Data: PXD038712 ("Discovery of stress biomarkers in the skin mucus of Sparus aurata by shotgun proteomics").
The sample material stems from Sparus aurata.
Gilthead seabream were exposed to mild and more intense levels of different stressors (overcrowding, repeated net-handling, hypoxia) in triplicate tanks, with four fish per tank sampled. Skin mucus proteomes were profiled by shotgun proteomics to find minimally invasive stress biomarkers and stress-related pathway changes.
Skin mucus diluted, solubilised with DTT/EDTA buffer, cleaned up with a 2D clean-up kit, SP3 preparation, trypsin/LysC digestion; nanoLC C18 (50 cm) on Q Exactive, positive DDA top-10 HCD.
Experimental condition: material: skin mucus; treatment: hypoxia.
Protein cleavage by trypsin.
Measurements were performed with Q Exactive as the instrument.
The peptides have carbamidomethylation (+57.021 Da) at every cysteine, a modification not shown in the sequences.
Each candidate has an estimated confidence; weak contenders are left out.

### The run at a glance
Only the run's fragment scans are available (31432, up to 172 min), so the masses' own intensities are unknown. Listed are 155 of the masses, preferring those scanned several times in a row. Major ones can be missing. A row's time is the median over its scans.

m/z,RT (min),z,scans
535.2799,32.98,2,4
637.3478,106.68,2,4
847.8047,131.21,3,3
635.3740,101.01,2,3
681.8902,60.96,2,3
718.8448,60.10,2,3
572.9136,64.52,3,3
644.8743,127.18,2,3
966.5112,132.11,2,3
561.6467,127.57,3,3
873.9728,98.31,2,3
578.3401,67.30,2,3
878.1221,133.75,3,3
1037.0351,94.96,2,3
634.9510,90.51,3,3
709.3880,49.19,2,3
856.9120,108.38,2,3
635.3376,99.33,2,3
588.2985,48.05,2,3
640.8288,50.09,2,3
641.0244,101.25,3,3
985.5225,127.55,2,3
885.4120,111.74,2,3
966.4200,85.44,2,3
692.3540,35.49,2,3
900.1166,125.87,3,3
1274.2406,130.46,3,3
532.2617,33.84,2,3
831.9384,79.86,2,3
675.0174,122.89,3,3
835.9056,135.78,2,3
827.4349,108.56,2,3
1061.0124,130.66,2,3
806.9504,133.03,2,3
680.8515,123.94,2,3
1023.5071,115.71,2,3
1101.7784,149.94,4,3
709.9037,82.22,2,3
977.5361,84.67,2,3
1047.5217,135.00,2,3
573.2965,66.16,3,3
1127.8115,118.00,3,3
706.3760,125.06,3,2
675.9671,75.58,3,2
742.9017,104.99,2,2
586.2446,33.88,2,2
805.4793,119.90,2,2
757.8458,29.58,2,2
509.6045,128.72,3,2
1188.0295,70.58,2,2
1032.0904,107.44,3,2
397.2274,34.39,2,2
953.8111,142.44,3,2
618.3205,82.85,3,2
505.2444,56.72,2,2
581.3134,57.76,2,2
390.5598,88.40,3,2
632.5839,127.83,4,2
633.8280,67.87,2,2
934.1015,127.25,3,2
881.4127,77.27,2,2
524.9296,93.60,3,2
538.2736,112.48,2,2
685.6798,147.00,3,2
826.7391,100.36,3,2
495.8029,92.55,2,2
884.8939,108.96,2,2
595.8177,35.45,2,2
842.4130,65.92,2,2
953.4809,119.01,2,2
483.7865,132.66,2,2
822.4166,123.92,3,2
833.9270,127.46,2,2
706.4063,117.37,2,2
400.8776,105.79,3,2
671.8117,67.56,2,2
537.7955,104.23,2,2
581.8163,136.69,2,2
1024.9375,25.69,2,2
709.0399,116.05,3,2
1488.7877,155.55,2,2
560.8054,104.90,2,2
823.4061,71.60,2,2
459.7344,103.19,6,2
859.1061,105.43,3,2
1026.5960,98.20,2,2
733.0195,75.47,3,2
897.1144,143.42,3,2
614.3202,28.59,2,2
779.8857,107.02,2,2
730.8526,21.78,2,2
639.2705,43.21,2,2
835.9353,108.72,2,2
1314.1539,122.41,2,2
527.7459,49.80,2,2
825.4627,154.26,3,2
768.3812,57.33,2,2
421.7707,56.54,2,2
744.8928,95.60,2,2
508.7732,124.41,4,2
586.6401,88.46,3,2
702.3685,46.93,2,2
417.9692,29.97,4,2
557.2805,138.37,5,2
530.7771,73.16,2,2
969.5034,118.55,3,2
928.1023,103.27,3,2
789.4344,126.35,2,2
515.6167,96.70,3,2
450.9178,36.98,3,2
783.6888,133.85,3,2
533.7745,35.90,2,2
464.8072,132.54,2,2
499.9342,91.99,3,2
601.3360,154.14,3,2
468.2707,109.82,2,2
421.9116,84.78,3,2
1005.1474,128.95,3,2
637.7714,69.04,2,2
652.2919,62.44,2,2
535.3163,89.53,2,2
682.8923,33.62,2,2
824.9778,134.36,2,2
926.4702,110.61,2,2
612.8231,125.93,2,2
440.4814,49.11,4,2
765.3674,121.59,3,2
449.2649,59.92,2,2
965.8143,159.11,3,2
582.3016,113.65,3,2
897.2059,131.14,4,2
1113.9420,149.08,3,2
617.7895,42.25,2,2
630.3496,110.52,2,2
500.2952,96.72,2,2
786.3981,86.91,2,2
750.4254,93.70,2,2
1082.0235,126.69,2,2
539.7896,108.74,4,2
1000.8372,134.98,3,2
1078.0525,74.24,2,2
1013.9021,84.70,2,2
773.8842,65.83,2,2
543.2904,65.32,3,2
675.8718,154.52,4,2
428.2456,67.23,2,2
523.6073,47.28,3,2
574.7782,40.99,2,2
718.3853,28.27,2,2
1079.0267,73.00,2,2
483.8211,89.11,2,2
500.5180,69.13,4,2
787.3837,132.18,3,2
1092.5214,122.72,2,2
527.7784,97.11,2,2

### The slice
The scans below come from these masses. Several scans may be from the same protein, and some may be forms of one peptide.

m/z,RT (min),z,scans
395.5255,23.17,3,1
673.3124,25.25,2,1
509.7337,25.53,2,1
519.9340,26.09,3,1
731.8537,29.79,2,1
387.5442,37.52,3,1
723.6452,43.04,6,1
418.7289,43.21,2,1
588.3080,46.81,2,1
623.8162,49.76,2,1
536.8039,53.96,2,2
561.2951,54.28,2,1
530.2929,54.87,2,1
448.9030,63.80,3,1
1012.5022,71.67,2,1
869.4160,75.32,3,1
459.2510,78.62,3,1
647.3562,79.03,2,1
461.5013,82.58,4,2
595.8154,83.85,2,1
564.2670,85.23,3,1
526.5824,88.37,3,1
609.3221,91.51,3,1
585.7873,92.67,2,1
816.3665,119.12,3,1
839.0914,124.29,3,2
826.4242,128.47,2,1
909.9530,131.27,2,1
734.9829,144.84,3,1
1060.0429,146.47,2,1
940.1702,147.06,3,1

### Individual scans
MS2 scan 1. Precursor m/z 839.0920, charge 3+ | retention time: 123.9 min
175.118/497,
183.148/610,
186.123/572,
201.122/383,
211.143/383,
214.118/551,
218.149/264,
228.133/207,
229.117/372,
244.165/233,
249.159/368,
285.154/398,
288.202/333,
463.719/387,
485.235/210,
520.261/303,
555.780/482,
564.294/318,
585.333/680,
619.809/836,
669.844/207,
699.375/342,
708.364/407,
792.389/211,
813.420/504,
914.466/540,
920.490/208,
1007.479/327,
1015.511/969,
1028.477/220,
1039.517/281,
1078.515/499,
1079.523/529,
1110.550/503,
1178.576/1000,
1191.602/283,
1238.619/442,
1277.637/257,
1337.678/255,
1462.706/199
Match: PLSQAYHELAQVYTTNNPAELR
Probability correct: 99%
Other possibilities: nothing close
From: COP9 signalosome complex subunit 3 (COPS3, A0A671Y8B0)
Matched peaks:
mz,ion
175.118,y1
183.148,a2
201.122,int LS
211.143,b2
228.133,int QV
288.202,y2
463.719,b8++
520.261,b9++
555.780,b10++
585.333,y5
619.809,b11++
699.375,y6
792.389,b14-H2O++
813.420,y7
914.466,y8
1015.511,y9
1039.517,b9
1110.550,b10
1178.576,y10
1238.619,b11
1277.637,y11
1337.678,b12

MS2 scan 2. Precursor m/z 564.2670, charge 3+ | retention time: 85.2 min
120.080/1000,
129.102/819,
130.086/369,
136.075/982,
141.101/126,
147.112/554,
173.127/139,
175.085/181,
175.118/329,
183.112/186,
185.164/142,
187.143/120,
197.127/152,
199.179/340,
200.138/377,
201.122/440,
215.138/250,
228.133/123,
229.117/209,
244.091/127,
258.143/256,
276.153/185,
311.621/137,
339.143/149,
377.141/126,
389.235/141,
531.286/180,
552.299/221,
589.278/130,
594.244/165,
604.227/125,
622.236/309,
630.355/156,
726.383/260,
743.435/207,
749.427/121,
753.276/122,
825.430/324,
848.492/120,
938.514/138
Match: MDHTHMLSSVYLEK
Probability correct: 99%
Other possibilities: nothing close
From: Plectin b (LOC115567390, A0A671WSJ2)
Matched peaks:
mz,ion
129.102,y1-H2O
130.086,y1-NH3
136.075,imm Y
147.112,y1
258.143,y2-H2O
276.153,y2
311.621,b5++
377.141,b6++
389.235,y3
552.299,y4
594.244,a5
604.227,b5-H2O
622.236,b5
753.276,b6
825.430,y7
938.514,y8

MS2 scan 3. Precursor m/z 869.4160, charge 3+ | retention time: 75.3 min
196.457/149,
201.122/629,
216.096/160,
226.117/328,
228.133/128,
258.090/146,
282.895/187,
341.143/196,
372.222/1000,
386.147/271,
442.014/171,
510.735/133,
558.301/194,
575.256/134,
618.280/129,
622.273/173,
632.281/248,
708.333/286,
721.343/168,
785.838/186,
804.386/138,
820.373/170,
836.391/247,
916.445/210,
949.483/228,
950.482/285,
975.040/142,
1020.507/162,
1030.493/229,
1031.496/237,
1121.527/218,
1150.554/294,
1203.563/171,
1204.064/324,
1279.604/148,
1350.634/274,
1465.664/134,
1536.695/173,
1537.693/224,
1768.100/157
Match: SLPCQVHVNQGENLNTEQWPQK
Probability correct: 60%
Other possibilities: nothing close
From: Mediator of RNA polymerase II transcription subunit 25 (MED25, A0A671YEP6), if the peptide is right
Matched peaks:
mz,ion
201.122,b2
372.222,y3
386.147,int PCQ
558.301,y4
622.273,int PCQVH
721.343,int PCQVHV
804.386,b7-H2O
916.445,y7
1030.493,y8
1031.496,y8 iso1
1203.563,y20++
1204.064,y20++ iso1

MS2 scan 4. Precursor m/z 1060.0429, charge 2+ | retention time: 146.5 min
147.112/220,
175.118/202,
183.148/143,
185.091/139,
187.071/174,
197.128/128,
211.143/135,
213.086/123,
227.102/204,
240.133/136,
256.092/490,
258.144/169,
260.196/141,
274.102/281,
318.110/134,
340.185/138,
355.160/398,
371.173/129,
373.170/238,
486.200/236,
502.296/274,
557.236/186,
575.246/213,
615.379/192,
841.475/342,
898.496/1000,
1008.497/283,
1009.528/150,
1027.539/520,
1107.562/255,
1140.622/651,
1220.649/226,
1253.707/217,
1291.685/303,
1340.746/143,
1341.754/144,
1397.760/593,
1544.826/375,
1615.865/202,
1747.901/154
Match: DASVMAFGSILEGPELNQLK
Probability correct: 99%
Other possibilities: nothing close
From: Karyopherin (importin) beta 1 (KPNB1, A0A671W3J0)
Matched peaks:
mz,ion
147.112,y1
187.071,b2
227.102,int PE
240.133,int ASV-H2O
256.092,b3-H2O
258.144,int ASV
260.196,y2
274.102,b3
340.185,int PEL
355.160,b4-H2O
373.170,b4
486.200,b5-H2O
502.296,y4
557.236,b6-H2O
575.246,b6
615.379,y5
841.475,y7
898.496,y8
1009.528,y9-H2O
1027.539,y9
1140.622,y10
1253.707,y11
1340.746,y12
1341.754,y12 iso1
1397.760,y13
1544.826,y14
1615.865,y15

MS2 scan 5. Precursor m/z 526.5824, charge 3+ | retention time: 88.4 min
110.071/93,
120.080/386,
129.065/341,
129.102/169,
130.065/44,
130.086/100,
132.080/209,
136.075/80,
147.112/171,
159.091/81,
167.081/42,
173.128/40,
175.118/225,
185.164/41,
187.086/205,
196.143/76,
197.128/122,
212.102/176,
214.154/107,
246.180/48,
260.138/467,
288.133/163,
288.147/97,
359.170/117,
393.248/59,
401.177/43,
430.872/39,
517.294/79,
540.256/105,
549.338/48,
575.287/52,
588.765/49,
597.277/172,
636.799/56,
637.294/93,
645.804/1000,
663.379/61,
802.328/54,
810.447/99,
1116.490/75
Match: TWPNFIEDERDR
Probability correct: 90%
Other possibilities: nothing close
From: Plectin b (LOC115567390, A0A671WSJ2)
Matched peaks:
mz,ion
120.080,imm F
159.091,imm W
175.118,y1
212.102,int PN
260.138,a2
288.133,b2
288.147,y4++
359.170,int PNF
401.177,y6-H2O++
430.872,y10+++
540.256,y8++
575.287,y4
588.765,y9-NH3++
597.277,y9++
636.799,y10-H2O++
637.294,y10-NH3++
645.804,y10++
802.328,y6-NH3

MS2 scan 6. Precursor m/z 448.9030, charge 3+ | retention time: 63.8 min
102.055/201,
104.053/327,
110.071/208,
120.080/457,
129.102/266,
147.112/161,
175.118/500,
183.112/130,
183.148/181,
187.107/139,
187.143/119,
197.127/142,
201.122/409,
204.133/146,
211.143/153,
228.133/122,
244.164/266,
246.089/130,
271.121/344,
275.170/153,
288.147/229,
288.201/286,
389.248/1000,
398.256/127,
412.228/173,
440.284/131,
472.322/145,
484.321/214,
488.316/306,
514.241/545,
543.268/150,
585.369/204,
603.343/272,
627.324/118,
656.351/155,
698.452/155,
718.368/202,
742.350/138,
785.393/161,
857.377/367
Match: MRPELDDVTLR
Probability correct: 99%
Other possibilities: nothing close
From: Plectin b (LOC115567390, A0A671WSJ2)
Matched peaks:
mz,ion
102.055,imm E
104.053,imm M
175.118,y1
183.112,int VT-H2O
201.122,int VT
271.121,b2-NH3
288.147,b2
288.201,y2
389.248,y3
488.316,y4
514.241,b4
603.343,y5
627.324,b5
718.368,y6
742.350,b6
857.377,b7
Probable co-eluting peptide: INEGFELMHAGK/3 at m/z 449.22, with y1 147.112, y2 204.133, b2 228.133, y3 275.170, y4 412.228, y5 543.268, y6 656.351, y7 785.393

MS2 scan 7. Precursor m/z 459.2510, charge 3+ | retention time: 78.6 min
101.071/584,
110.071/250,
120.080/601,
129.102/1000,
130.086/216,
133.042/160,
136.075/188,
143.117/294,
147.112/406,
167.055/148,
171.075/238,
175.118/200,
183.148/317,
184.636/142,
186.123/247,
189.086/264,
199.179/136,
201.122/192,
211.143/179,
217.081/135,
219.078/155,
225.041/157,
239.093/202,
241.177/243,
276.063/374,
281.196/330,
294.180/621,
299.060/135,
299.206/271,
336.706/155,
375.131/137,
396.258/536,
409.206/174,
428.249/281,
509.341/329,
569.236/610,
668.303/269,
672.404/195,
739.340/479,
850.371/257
Match: GKLPIQAVCDFK
Probability correct: 99%
Other possibilities: nothing close
From: Plectin b (LOC115567390, A0A671WSJ2)
Matched peaks:
mz,ion
101.071,imm Q
120.080,imm F
129.102,y1-H2O
130.086,y1-NH3
133.042,imm C(cam)
147.112,y1
183.148,int LP-CO
186.123,b2
211.143,int LP
276.063,int CD
281.196,b3-H2O
294.180,y2
299.206,b3
375.131,int VCD
396.258,b4
409.206,y3
509.341,b5
569.236,y4
668.303,y5
739.340,y6
850.371,y7-NH3

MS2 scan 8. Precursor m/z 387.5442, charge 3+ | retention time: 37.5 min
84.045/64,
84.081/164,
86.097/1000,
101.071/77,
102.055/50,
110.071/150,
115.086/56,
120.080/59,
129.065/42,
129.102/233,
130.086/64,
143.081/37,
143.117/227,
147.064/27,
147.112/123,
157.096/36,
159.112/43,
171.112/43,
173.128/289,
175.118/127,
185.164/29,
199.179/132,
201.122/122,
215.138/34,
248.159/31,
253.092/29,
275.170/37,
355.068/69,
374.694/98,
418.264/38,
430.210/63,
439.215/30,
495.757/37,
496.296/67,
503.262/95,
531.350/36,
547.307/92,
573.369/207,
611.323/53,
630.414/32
Match: GLIEHDHAIR
Probability correct: 99%
Other possibilities: nothing close
From: Plectin b (LOC115567390, A0A671WSJ2)
Matched peaks:
mz,ion
84.045,imm E-H2O
86.097,imm L/I
102.055,imm E
110.071,imm H
143.117,a2
171.112,b2
175.118,y1
253.092,int HD
374.694,y6++
430.210,y7-H2O++
439.215,y7++
495.757,y8++
496.296,y4
611.323,y5

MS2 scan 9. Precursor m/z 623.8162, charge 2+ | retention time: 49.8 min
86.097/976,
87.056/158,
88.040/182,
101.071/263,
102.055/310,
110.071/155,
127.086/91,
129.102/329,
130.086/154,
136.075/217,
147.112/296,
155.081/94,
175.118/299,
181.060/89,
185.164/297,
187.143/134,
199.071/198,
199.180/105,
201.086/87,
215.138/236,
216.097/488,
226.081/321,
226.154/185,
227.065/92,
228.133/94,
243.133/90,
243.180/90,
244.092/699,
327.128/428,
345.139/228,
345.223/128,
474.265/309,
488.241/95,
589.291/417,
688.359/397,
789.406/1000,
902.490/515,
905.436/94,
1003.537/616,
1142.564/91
Match: NETLTVDEAVR
Probability correct: 99%
Other possibilities: nothing close
From: Plectin b (LOC115567390, A0A671WSJ2)
Matched peaks:
mz,ion
86.097,imm L/I
87.056,a1
88.040,imm D
102.055,imm E
175.118,y1
187.143,int TL-CO
201.086,int EA
215.138,int TL
216.097,a2
226.081,b2-H2O
227.065,b2-NH3
244.092,b2
327.128,b3-H2O
345.139,b3
345.223,y3
474.265,y4
589.291,y5
688.359,y6
789.406,y7
902.490,y8
1003.537,y9

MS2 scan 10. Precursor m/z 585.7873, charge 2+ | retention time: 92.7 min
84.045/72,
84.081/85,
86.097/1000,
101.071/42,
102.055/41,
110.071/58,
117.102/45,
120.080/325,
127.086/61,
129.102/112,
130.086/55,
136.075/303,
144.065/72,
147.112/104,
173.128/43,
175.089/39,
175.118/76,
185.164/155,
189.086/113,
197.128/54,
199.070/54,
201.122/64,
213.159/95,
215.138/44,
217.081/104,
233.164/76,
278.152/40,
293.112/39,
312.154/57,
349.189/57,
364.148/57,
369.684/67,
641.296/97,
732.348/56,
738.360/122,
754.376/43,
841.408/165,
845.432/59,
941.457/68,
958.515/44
Match: DTISIYEAMK
Probability correct: 99%
Other possibilities: nothing close
From: Plectin b (LOC115567390, A0A671WSJ2)
Matched peaks:
mz,ion
84.045,imm E-H2O
84.081,imm K-NH3
86.097,imm L/I
102.055,imm E
129.102,y1-H2O
130.086,y1-NH3
136.075,imm Y
147.112,y1
173.128,int IS-CO
189.086,a2
197.128,int TI-H2O
199.070,b2-H2O
201.122,int IS
215.138,int TI
217.081,b2
278.152,y2
293.112,int YE
312.154,b3-H2O
349.189,y3
364.148,int YEA
641.296,y5
754.376,y6
841.408,y7

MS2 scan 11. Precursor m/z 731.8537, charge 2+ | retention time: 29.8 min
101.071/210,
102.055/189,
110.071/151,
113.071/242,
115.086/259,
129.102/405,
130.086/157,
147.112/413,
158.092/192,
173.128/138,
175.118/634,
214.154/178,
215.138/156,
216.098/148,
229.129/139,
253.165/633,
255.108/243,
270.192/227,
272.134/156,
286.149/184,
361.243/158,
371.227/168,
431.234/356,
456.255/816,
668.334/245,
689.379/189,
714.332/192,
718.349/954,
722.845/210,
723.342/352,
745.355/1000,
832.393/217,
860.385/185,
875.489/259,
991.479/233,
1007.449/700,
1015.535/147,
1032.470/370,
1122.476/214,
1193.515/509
Match: LRADFDNAEQQR
Probability correct: 99%
Other possibilities: nothing close
From: Plectin b (LOC115567390, A0A671WSJ2)
Matched peaks:
mz,ion
101.071,imm Q
102.055,imm E
158.092,y1-NH3
175.118,y1
253.165,b2-NH3
270.192,b2
286.149,y2-NH3
431.234,y3
456.255,b4
718.349,b6
722.845,precursor-H2O++
723.342,precursor-NH3++
745.355,y6
832.393,b7
860.385,y7
1007.449,y8
1032.470,b9
1122.476,y9
1193.515,y10

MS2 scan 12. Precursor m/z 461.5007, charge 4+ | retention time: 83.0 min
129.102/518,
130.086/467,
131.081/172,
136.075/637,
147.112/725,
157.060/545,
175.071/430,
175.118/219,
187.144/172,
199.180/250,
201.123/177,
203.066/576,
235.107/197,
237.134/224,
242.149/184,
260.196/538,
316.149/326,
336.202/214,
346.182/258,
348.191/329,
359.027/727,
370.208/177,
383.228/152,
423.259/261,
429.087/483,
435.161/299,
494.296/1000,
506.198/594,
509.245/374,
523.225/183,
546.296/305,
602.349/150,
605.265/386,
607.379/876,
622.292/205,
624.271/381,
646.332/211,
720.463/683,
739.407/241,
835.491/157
Match: QEHGAVLQLQHEAAALK
Probability correct: 90%
Other possibilities: nothing close
From: Plectin b (LOC115567390, A0A671WSJ2)
Matched peaks:
mz,ion
129.102,y1-H2O
130.086,y1-NH3
147.112,y1
260.196,y2
370.208,y7++
435.161,b4-NH3
506.198,b5-NH3
523.225,b5
546.296,y10-NH3++
602.349,y6
605.265,b6-NH3
622.292,b6
739.407,y7
Probable co-eluting peptide: SDLIAYIK/2 at m/z 461.77, with b2 203.066, b3 316.149, y3 423.259, y4 494.296, y5 607.379, y6 720.463, y7 835.491

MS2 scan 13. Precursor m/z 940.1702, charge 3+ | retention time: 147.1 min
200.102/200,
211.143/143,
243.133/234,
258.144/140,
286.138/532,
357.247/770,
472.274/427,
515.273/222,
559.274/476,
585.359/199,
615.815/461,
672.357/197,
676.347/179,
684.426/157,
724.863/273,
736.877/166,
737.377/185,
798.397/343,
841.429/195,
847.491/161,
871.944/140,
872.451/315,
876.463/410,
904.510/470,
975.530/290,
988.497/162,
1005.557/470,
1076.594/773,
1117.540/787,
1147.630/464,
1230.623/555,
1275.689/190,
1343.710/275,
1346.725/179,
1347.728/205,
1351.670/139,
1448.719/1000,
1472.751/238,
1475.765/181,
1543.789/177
Match: NMIRPGTAFELLEAQAATGYVIDPIK
Probability correct: 90%
Other possibilities: nothing close
From: Plectin b (LOC115567390, A0A671WSJ2)
Matched peaks:
mz,ion
200.102,int AQ
211.143,int PI
243.133,int EL
258.144,b4++
357.247,y3
472.274,y4
515.273,b4
559.274,b10++
585.359,y5
615.815,b11++
672.357,b12++
684.426,y6
736.877,b13++
737.377,b13++ iso1
841.429,b8
847.491,y7
871.944,b16++
904.510,y8
988.497,b9
1005.557,y9
1076.594,y10
1117.540,b10
1147.630,y11
1230.623,b11
1275.689,y12
1343.710,b12
1346.725,y13
1347.728,y13 iso1
1472.751,b13
1475.765,y14
1543.789,b14
Probable co-eluting peptide: EGVFPDNFVSILSEAEK/2 at m/z 940.97, with b3 286.138, y6 676.347, y8 876.463, y9 975.530, y12 1351.670, y13 1448.719

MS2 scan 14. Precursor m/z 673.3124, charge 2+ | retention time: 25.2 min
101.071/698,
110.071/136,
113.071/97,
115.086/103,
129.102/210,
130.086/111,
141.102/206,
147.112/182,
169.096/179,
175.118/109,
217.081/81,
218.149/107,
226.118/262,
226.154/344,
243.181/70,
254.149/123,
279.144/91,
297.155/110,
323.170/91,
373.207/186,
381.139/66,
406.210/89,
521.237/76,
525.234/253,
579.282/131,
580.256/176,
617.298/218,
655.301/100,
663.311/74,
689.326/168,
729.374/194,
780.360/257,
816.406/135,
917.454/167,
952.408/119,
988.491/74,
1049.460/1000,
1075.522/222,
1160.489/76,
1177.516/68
Match: APQPGDYGGGEAAR
Probability correct: 90%
Other possibilities: nothing close
From: Striatin (strn, A0A671VTP7)
Matched peaks:
mz,ion
101.071,imm Q
141.102,a2
169.096,b2
175.118,y1
279.144,b3-H2O
297.155,b3
323.170,int PQP
525.234,y11++
580.256,y12-H2O++
617.298,y7
780.360,y8
952.408,y10
1049.460,y11
1160.489,y12-NH3
1177.516,y12

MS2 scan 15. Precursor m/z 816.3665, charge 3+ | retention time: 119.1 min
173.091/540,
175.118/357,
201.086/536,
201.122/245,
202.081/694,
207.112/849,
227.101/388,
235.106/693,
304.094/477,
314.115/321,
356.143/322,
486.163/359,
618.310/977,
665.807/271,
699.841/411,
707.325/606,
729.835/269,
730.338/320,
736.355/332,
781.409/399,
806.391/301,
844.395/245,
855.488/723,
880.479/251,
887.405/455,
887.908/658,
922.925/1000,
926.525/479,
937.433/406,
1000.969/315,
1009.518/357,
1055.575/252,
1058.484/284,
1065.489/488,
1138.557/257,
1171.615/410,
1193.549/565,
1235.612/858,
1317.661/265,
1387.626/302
Match: EAMDGVASLDAGHQQMVSMWQR
Probability correct: 99%
Other possibilities: nothing close
From: Plectin b (LOC115567390, A0A671WSJ2)
Matched peaks:
mz,ion
173.091,a2
175.118,y1
201.086,b2
201.122,int SL
304.094,int MDG
314.115,b3-H2O
486.163,b5-H2O
665.807,y10++
707.325,y5
729.835,y12++
730.338,y12++ iso1
806.391,y6
887.405,y15++
887.908,y15++ iso1
922.925,y16++
937.433,y7
1000.969,y18++
1058.484,y19++
1065.489,y8
1193.549,y9
1387.626,y11

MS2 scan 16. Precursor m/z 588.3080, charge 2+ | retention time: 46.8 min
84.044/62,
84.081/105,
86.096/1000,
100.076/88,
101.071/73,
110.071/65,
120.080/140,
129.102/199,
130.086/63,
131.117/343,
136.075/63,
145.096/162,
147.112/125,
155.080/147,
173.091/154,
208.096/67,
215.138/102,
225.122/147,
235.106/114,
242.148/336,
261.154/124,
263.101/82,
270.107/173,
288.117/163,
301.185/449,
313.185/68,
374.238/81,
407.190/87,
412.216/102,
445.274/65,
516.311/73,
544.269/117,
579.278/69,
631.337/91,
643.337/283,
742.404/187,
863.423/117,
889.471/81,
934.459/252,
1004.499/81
Match: LQATMDAALNK
Probability correct: 99%
Other possibilities: nothing close
From: Plectin b (LOC115567390, A0A671WSJ2)
Matched peaks:
mz,ion
84.044,imm Q-NH3
84.081,imm K-NH3
86.096,imm L/I
101.071,imm Q
129.102,y1-H2O
130.086,y1-NH3
145.096,int AT-CO
147.112,y1
155.080,int AT-H2O
173.091,int AT
225.122,b2-NH3
242.148,b2
261.154,y2
313.185,b3
374.238,y3
445.274,y4
516.311,y5
631.337,y6
863.423,y8
934.459,y9

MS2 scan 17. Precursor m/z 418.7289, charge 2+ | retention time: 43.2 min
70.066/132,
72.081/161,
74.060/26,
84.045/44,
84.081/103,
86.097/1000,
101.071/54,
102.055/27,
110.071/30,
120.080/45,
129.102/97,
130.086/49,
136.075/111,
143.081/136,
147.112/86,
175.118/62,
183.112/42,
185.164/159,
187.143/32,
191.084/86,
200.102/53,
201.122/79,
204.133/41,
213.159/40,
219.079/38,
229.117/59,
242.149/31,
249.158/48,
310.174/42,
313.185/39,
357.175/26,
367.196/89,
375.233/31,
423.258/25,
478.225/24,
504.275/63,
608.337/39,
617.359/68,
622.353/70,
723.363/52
Match: LDLQYGK
Probability correct: 98%
Other possibilities: nothing close
From: Plectin b (LOC115567390, A0A671WSJ2)
Matched peaks:
mz,ion
84.045,imm Q-NH3
84.081,imm K-NH3
86.097,imm L/I
101.071,imm Q
129.102,y1-H2O
130.086,y1-NH3
136.075,imm Y
147.112,y1
201.122,a2
204.133,y2
229.117,b2
242.149,int LQ
357.175,int DLQ
367.196,y3
478.225,y4-NH3
608.337,y5
723.363,y6

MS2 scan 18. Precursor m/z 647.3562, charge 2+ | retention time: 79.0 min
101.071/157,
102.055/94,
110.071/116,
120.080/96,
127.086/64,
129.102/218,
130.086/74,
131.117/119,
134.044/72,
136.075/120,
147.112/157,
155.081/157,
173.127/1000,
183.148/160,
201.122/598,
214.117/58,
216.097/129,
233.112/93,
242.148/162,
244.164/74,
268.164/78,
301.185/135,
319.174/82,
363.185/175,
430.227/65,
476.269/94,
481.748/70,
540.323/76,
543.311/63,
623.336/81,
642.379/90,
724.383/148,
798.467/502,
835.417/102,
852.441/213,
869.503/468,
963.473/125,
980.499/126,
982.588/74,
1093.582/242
Match: TVLQQTFLSEK
Probability correct: 99%
Other possibilities: nothing close
From: Plectin b (LOC115567390, A0A671WSJ2)
Matched peaks:
mz,ion
101.071,imm Q
102.055,imm E
120.080,imm F
129.102,y1-H2O
130.086,y1-NH3
147.112,y1
173.127,a2
201.122,b2
242.148,int LQ
363.185,y3
476.269,y4
481.748,y8-H2O++
623.336,y5
724.383,y6
835.417,y7-NH3
852.441,y7
963.473,y8-NH3
980.499,y8
1093.582,y9
Probable co-eluting peptide: GTGPIAGVVIEGPK/2 at m/z 647.87, with b3 216.097, y2 244.164, y3 301.185, y4 430.227, y5 543.311, y6 642.379, y8 798.467, y9 869.503, y10 982.588

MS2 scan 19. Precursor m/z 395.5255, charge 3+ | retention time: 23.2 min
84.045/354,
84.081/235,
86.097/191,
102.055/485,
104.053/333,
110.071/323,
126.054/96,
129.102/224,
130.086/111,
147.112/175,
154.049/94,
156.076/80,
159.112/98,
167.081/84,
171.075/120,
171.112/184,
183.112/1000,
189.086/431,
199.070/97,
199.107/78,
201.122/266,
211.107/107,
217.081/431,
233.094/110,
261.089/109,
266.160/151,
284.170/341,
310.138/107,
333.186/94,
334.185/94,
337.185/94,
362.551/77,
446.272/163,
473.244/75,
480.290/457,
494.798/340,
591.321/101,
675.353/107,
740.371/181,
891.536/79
Match: EVSEMEPVHK
Probability correct: 90%
Other possibilities: nothing close
From: Plectin b (LOC115567390, A0A671WSJ2)
Matched peaks:
mz,ion
84.045,imm E-H2O
84.081,imm K-NH3
102.055,a1
104.053,imm M
110.071,imm H
129.102,y1-H2O
130.086,y1-NH3
147.112,y1
201.122,a2
211.107,b2-H2O
266.160,y2-H2O
284.170,y2
334.185,int PVH
480.290,y4
591.321,y5-H2O
740.371,y6

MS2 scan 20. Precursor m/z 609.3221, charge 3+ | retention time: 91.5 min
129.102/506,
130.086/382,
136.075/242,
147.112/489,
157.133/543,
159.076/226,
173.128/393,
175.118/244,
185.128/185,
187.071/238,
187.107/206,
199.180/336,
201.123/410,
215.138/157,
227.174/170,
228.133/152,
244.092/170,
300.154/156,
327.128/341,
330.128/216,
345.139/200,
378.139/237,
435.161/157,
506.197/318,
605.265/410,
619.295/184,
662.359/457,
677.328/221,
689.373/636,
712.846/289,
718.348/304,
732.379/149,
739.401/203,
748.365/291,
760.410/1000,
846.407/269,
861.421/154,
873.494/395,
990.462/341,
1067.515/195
Compared with scan 12, the neutral mass is about 17.03 Da lighter. Recurring here: that scan's y1 and y7. Moved by the same mass: that scan's b5 to 506.197, b6 to 605.265.
Match: (-17.03)-QEHGAVLQLQHEAAALK
Probability correct: 99%
Other possibilities: nothing close
From: Plectin b (LOC115567390, A0A671WSJ2)
Matched peaks:
mz,ion
129.102,y1-H2O
130.086,y1-NH3
147.112,y1
228.133,int GAV
378.139,b3
435.161,b4
506.197,b5
605.265,b6
677.328,b12++
712.846,b13++
718.348,b7
739.401,y7
748.365,b14++
846.407,b8

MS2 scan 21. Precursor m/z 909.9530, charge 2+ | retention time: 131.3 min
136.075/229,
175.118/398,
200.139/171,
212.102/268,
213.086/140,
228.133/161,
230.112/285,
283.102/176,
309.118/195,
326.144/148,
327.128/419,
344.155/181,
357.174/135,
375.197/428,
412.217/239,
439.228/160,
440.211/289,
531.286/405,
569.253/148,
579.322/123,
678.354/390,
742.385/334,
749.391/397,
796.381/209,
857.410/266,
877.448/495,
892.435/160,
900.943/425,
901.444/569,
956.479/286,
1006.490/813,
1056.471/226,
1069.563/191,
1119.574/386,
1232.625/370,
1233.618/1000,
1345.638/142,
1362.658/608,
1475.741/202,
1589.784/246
Match: QTNLENLEQAFGVAER
Probability correct: 99%
Other possibilities: nothing close
From: Plectin b (LOC115567390, A0A671WSJ2)
Matched peaks:
mz,ion
175.118,y1
200.139,int NL-CO
212.102,b2-H2O
213.086,b2-NH3
228.133,int NL
230.112,b2
326.144,b3-H2O
327.128,b3-NH3
344.155,b3
357.174,int NLE
375.197,y3
439.228,y8++
440.211,b4-NH3
531.286,y5
569.253,b5-NH3
678.354,y6
749.391,y7
796.381,b7-NH3
877.448,y8
900.943,precursor-H2O++
901.444,precursor-NH3++
1006.490,y9
1119.574,y10
1233.618,y11
1345.638,b12
1362.658,y12
1475.741,y13
1589.784,y14

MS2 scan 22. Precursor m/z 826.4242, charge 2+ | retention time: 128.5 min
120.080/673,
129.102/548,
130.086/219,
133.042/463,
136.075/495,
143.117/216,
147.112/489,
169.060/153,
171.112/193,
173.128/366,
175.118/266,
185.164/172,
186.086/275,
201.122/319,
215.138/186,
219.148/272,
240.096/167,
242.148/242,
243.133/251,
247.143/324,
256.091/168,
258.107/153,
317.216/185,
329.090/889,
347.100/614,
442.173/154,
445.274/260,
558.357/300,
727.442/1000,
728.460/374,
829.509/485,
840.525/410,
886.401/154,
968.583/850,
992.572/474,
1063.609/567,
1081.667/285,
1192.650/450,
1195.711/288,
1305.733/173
Match: EGCLEAYTGIIQGLK
Probability correct: 99%
Other possibilities: nothing close
From: Karyopherin (importin) beta 1 (KPNB1, A0A671W3J0)
Matched peaks:
mz,ion
129.102,y1-H2O
130.086,y1-NH3
133.042,imm C(cam)
136.075,imm Y
143.117,int GI-CO
147.112,y1
169.060,b2-H2O
171.112,int GI
186.086,int QG
215.138,int LE-CO
242.148,int IQ
243.133,int LE
317.216,y3
329.090,b3-H2O
347.100,b3
442.173,b4-H2O
445.274,y4
558.357,y5
728.460,y7
829.509,y8
992.572,y9
1063.609,y10
1192.650,y11
1305.733,y12
Probable co-eluting peptide: SIEQNIQLPAALLSR/2 at m/z 826.97, with y1 175.118, b2 201.122, y7 727.442, y8 840.525, y9 968.583, y10 1081.667, y11 1195.711

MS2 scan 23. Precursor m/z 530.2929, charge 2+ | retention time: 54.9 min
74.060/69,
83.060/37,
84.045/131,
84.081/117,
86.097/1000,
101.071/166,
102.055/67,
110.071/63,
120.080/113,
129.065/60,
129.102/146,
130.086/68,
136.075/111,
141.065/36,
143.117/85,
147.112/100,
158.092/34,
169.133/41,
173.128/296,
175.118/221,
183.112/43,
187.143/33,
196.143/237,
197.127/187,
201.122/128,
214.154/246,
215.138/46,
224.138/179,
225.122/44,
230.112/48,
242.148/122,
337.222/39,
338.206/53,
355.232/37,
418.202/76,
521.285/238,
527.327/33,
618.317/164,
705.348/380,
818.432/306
Match: QLLSSLQDR
Probability correct: 99%
Other possibilities: nothing close
From: Plectin b (LOC115567390, A0A671WSJ2)
Matched peaks:
mz,ion
84.045,imm Q-NH3
86.097,imm L/I
101.071,a1
158.092,y1-NH3
173.128,int LS-CO
175.118,y1
183.112,int LS-H2O
201.122,int LS
214.154,a2
224.138,b2-H2O
225.122,b2-NH3
242.148,b2
337.222,b3-H2O
338.206,b3-NH3
355.232,b3
418.202,y3
521.285,precursor-H2O++
618.317,y5
705.348,y6
818.432,y7

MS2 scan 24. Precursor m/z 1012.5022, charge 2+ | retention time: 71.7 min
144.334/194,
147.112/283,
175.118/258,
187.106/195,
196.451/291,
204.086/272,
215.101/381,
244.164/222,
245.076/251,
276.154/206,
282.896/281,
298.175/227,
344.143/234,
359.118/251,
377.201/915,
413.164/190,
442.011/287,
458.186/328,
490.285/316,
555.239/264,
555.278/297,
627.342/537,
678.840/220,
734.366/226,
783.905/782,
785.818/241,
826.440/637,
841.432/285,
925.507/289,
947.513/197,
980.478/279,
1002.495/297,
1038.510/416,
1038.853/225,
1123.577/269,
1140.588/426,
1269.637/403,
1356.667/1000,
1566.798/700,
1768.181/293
Match: VDENPLSEQSVAQHITEK
Probability correct: 99%
Other possibilities: nothing close
From: Coatomer subunit zeta (COPZ2, A0A671U233)
Matched peaks:
mz,ion
147.112,y1
187.106,a2
215.101,b2
245.076,int DE
276.154,y2
298.175,int PLS
344.143,b3
359.118,int DEN
377.201,y3
458.186,b4
490.285,y4
555.239,b5
555.278,int PLSEQ
627.342,y5
678.840,y12++
783.905,y14++
826.440,y7
925.507,y8
1123.577,y10-NH3
1140.588,y10
1269.637,y11
1356.667,y12
1566.798,y14

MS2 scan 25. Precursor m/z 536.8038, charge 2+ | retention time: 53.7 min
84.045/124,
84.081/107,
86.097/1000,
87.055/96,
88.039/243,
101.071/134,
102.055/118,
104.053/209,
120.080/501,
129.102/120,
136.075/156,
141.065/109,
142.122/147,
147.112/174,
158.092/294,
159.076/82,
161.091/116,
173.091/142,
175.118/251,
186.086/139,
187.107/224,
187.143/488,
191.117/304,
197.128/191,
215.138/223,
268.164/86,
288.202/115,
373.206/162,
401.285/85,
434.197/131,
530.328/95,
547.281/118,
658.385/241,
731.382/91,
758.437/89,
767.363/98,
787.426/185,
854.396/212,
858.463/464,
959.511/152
Match: LTAEQELIR
Probability correct: 99%
Other possibilities: nothing close
From: Plectin b (LOC115567390, A0A671WSJ2)
Matched peaks:
mz,ion
84.045,imm E-H2O
86.097,imm L/I
101.071,imm Q
102.055,imm E
158.092,y1-NH3
173.091,int TA
175.118,y1
187.143,a2
197.128,b2-H2O
215.138,b2
268.164,b3-H2O
288.202,y2
401.285,y3
530.328,y4
658.385,y5
787.426,y6
858.463,y7
959.511,y8

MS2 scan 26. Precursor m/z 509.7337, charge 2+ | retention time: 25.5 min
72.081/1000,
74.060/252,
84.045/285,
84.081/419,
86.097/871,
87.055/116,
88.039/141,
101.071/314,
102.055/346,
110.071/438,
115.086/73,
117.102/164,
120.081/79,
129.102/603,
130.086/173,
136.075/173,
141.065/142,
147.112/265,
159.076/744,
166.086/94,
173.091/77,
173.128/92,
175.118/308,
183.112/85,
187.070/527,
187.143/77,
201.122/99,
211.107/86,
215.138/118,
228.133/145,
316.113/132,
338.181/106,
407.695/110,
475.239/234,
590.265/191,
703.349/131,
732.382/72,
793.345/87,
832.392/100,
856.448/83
Match: DAELDHYR
Probability correct: 99%
Other possibilities: nothing close
From: Plectin b (LOC115567390, A0A671WSJ2)
Matched peaks:
mz,ion
84.045,imm E-H2O
86.097,imm L/I
88.039,a1
102.055,imm E
110.071,imm H
136.075,imm Y
159.076,a2
175.118,y1
187.070,b2
316.113,b3
338.181,y2
407.695,y6-H2O++
475.239,y3
590.265,y4
703.349,y5
832.392,y6

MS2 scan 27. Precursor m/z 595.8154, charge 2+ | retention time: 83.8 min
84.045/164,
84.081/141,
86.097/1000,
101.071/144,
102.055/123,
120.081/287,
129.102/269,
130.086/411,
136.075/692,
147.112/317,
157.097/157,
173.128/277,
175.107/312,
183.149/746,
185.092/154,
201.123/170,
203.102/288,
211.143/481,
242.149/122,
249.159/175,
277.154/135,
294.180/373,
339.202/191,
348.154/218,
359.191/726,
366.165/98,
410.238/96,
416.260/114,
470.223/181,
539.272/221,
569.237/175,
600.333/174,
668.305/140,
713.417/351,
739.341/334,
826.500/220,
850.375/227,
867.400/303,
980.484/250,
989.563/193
Against scan 7, the neutral mass is about 185.11 Da lighter. Recurring here: scan 7's y1, y2, y4, y5 and y6. Shifted by that mass: that scan's b4 to 211.143 (b2 here).
Match: LPIQAVCDFK
Probability correct: 99%
Other possibilities: nothing close
From: Plectin b (LOC115567390, A0A671WSJ2)
Matched peaks:
mz,ion
84.045,imm Q-NH3
84.081,imm K-NH3
86.097,imm L/I
101.071,imm Q
120.081,imm F
129.102,y1-H2O
130.086,y1-NH3
147.112,y1
183.149,a2
211.143,b2
242.149,int IQ
277.154,y2-NH3
294.180,y2
339.202,int PIQ
410.238,int PIQA
539.272,y9++
569.237,y4
668.305,y5
739.341,y6
850.375,y7-NH3
867.400,y7
980.484,y8

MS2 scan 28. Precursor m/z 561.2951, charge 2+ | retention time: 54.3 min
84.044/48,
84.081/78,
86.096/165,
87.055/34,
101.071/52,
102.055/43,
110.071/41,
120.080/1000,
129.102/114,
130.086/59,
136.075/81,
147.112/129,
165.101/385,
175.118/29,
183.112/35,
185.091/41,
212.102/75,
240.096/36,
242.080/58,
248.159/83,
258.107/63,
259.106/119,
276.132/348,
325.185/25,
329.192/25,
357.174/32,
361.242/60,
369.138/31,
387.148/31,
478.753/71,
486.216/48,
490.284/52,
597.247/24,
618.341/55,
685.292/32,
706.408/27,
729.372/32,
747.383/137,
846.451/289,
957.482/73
Match: FQVEQELTK
Probability correct: 99%
Other possibilities: nothing close
From: Plectin b (LOC115567390, A0A671WSJ2)
Matched peaks:
mz,ion
84.044,imm E-H2O
84.081,imm K-NH3
86.096,imm L/I
101.071,imm Q
102.055,imm E
120.080,imm F
129.102,y1-H2O
130.086,y1-NH3
147.112,y1
240.096,int EQ-H2O
248.159,y2
258.107,int EQ
259.106,b2-NH3
276.132,b2
357.174,int QVE
361.242,y3
369.138,int EQE-H2O
387.148,int EQE
478.753,y8-H2O++
486.216,int VEQE
490.284,y4
618.341,y5
729.372,y6-H2O
747.383,y6
846.451,y7
957.482,y8-NH3

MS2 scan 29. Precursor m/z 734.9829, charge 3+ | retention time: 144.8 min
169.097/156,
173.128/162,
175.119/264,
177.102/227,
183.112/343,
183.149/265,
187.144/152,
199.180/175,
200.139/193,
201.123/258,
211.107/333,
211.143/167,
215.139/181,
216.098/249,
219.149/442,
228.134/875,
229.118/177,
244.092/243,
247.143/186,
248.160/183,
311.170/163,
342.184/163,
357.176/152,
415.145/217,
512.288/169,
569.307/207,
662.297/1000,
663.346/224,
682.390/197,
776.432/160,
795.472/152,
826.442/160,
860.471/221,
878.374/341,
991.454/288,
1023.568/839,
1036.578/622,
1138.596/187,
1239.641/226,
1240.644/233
Match: GFFDEEMNEILTDPSDDTK
Probability correct: 60%
Other possibilities: nothing close
From: Plectin b (LOC115567390, A0A671WSJ2), if the peptide is right
Matched peaks:
mz,ion
177.102,a2
248.160,y2
662.297,y6
878.374,y8
991.454,y9
Probable co-eluting peptide: LNTDPMLLQFFK/2 at m/z 733.89, with b2 228.134, y4 569.307, y5 682.390, y6 795.472, y8 1023.568, y9 1138.596, y10 1239.641

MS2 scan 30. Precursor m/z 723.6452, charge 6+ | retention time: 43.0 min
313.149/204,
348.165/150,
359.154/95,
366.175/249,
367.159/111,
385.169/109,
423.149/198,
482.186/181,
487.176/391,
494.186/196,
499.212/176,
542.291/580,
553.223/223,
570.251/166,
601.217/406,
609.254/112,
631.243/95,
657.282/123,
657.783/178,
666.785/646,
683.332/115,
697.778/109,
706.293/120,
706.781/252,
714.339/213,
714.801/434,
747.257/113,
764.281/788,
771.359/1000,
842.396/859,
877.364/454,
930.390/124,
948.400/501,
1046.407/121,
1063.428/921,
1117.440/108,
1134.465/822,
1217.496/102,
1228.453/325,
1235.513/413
Match: no peptide assigned
Part of the spectrum fits: NSTSESFSESGDVAGGDPNSPK/3 at m/z 723.64, with y5 542.291, y7 714.339, y8 771.359, y9 842.396, b12 1228.453

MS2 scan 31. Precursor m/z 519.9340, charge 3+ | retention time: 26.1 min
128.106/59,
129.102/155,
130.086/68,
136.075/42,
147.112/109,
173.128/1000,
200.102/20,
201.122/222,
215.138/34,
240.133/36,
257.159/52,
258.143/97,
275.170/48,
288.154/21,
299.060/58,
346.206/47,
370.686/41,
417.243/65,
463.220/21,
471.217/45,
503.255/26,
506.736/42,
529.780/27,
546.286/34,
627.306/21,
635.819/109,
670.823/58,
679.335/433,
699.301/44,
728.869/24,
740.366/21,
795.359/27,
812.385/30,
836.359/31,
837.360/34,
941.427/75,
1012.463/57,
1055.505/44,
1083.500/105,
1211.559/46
Match: TVSPDRNELEAAQK
Probability correct: 99%
Other possibilities: nothing close
From: Karyopherin (importin) beta 1 (KPNB1, A0A671W3J0)
Matched peaks:
mz,ion
129.102,y1-H2O
130.086,y1-NH3
147.112,y1
173.128,a2
200.102,int AQ
201.122,b2
257.159,y2-H2O
258.143,y2-NH3
275.170,y2
288.154,b3
346.206,y3
417.243,y4
529.780,y9++
546.286,y5
627.306,y11-NH3++
635.819,y11++
670.823,y12-NH3++
679.335,y12++
728.869,y13++

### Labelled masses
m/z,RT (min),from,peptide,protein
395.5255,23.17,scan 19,EVSEMEPVHK,Plectin b (A0A671WSJ2)
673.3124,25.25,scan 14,APQPGDYGGGEAAR,strn
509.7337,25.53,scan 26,DAELDHYR,Plectin b (A0A671WSJ2)
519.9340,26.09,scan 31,TVSPDRNELEAAQK,KPNB1
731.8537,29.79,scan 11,LRADFDNAEQQR,Plectin b (A0A671WSJ2)
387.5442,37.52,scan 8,GLIEHDHAIR,Plectin b (A0A671WSJ2)
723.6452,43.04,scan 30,no label,-
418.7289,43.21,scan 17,LDLQYGK,Plectin b (A0A671WSJ2)
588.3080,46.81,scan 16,LQATMDAALNK,Plectin b (A0A671WSJ2)
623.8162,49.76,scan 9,NETLTVDEAVR,Plectin b (A0A671WSJ2)
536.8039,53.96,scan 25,LTAEQELIR,Plectin b (A0A671WSJ2)
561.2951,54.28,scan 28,FQVEQELTK,Plectin b (A0A671WSJ2)
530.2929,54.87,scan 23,QLLSSLQDR,Plectin b (A0A671WSJ2)
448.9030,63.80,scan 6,MRPELDDVTLR,Plectin b (A0A671WSJ2)
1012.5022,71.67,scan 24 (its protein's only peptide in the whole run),VDENPLSEQSVAQHITEK,COPZ2 (rests on one peptide)
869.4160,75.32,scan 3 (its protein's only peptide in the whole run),SLPCQVHVNQGENLNTEQWPQK (uncertain),"MED25, if the peptide is right (rests on one peptide)"
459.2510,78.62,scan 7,GKLPIQAVCDFK,Plectin b (A0A671WSJ2)
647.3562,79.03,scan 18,TVLQQTFLSEK,Plectin b (A0A671WSJ2)
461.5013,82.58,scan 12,QEHGAVLQLQHEAAALK,Plectin b (A0A671WSJ2)
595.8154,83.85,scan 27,LPIQAVCDFK,Plectin b (A0A671WSJ2)
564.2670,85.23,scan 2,MDHTHMLSSVYLEK,Plectin b (A0A671WSJ2)
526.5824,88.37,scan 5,TWPNFIEDERDR,Plectin b (A0A671WSJ2)
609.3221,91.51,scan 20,(-17.03)-QEHGAVLQLQHEAAALK,Plectin b (A0A671WSJ2)
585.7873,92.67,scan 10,DTISIYEAMK,Plectin b (A0A671WSJ2)
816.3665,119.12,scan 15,EAMDGVASLDAGHQQMVSMWQR,Plectin b (A0A671WSJ2)
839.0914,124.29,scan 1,PLSQAYHELAQVYTTNNPAELR,COPS3
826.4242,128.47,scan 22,EGCLEAYTGIIQGLK,KPNB1
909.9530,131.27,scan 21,QTNLENLEQAFGVAER,Plectin b (A0A671WSJ2)
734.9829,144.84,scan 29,GFFDEEMNEILTDPSDDTK (uncertain),"Plectin b (A0A671WSJ2), if the peptide is right"
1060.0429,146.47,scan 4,DASVMAFGSILEGPELNQLK,KPNB1
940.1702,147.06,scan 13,NMIRPGTAFELLEAQAATGYVIDPIK,Plectin b (A0A671WSJ2)

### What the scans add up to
- Scans 2, 5, 6, 7, 8, 9, 10, 11, 12, 13, 15, 16, 17, 18, 19, 20, 21, 23, 25, 26, 27 and 28: 21 peptides of Plectin b (LOC115567390, A0A671WSJ2). These scans cover residues 84-95, 266-281, 548-558, 632-638, 840-851, 899-920, 1128-1141, 1225-1241, 1652-1668, 1763-1783, 2227-2235, 2534-2544, 2593-2603, 2840-2849, 3053-3062, 3411-3420, 3781-3791 and 3993-4018 of its 4581 residues. Scan 29 may belong here too.
- Scans 4, 22 and 31: 3 peptides of Karyopherin (importin) beta 1 (KPNB1, A0A671W3J0). These scans cover residues 10-23, 384-403 and 763-777 of its 876 residues.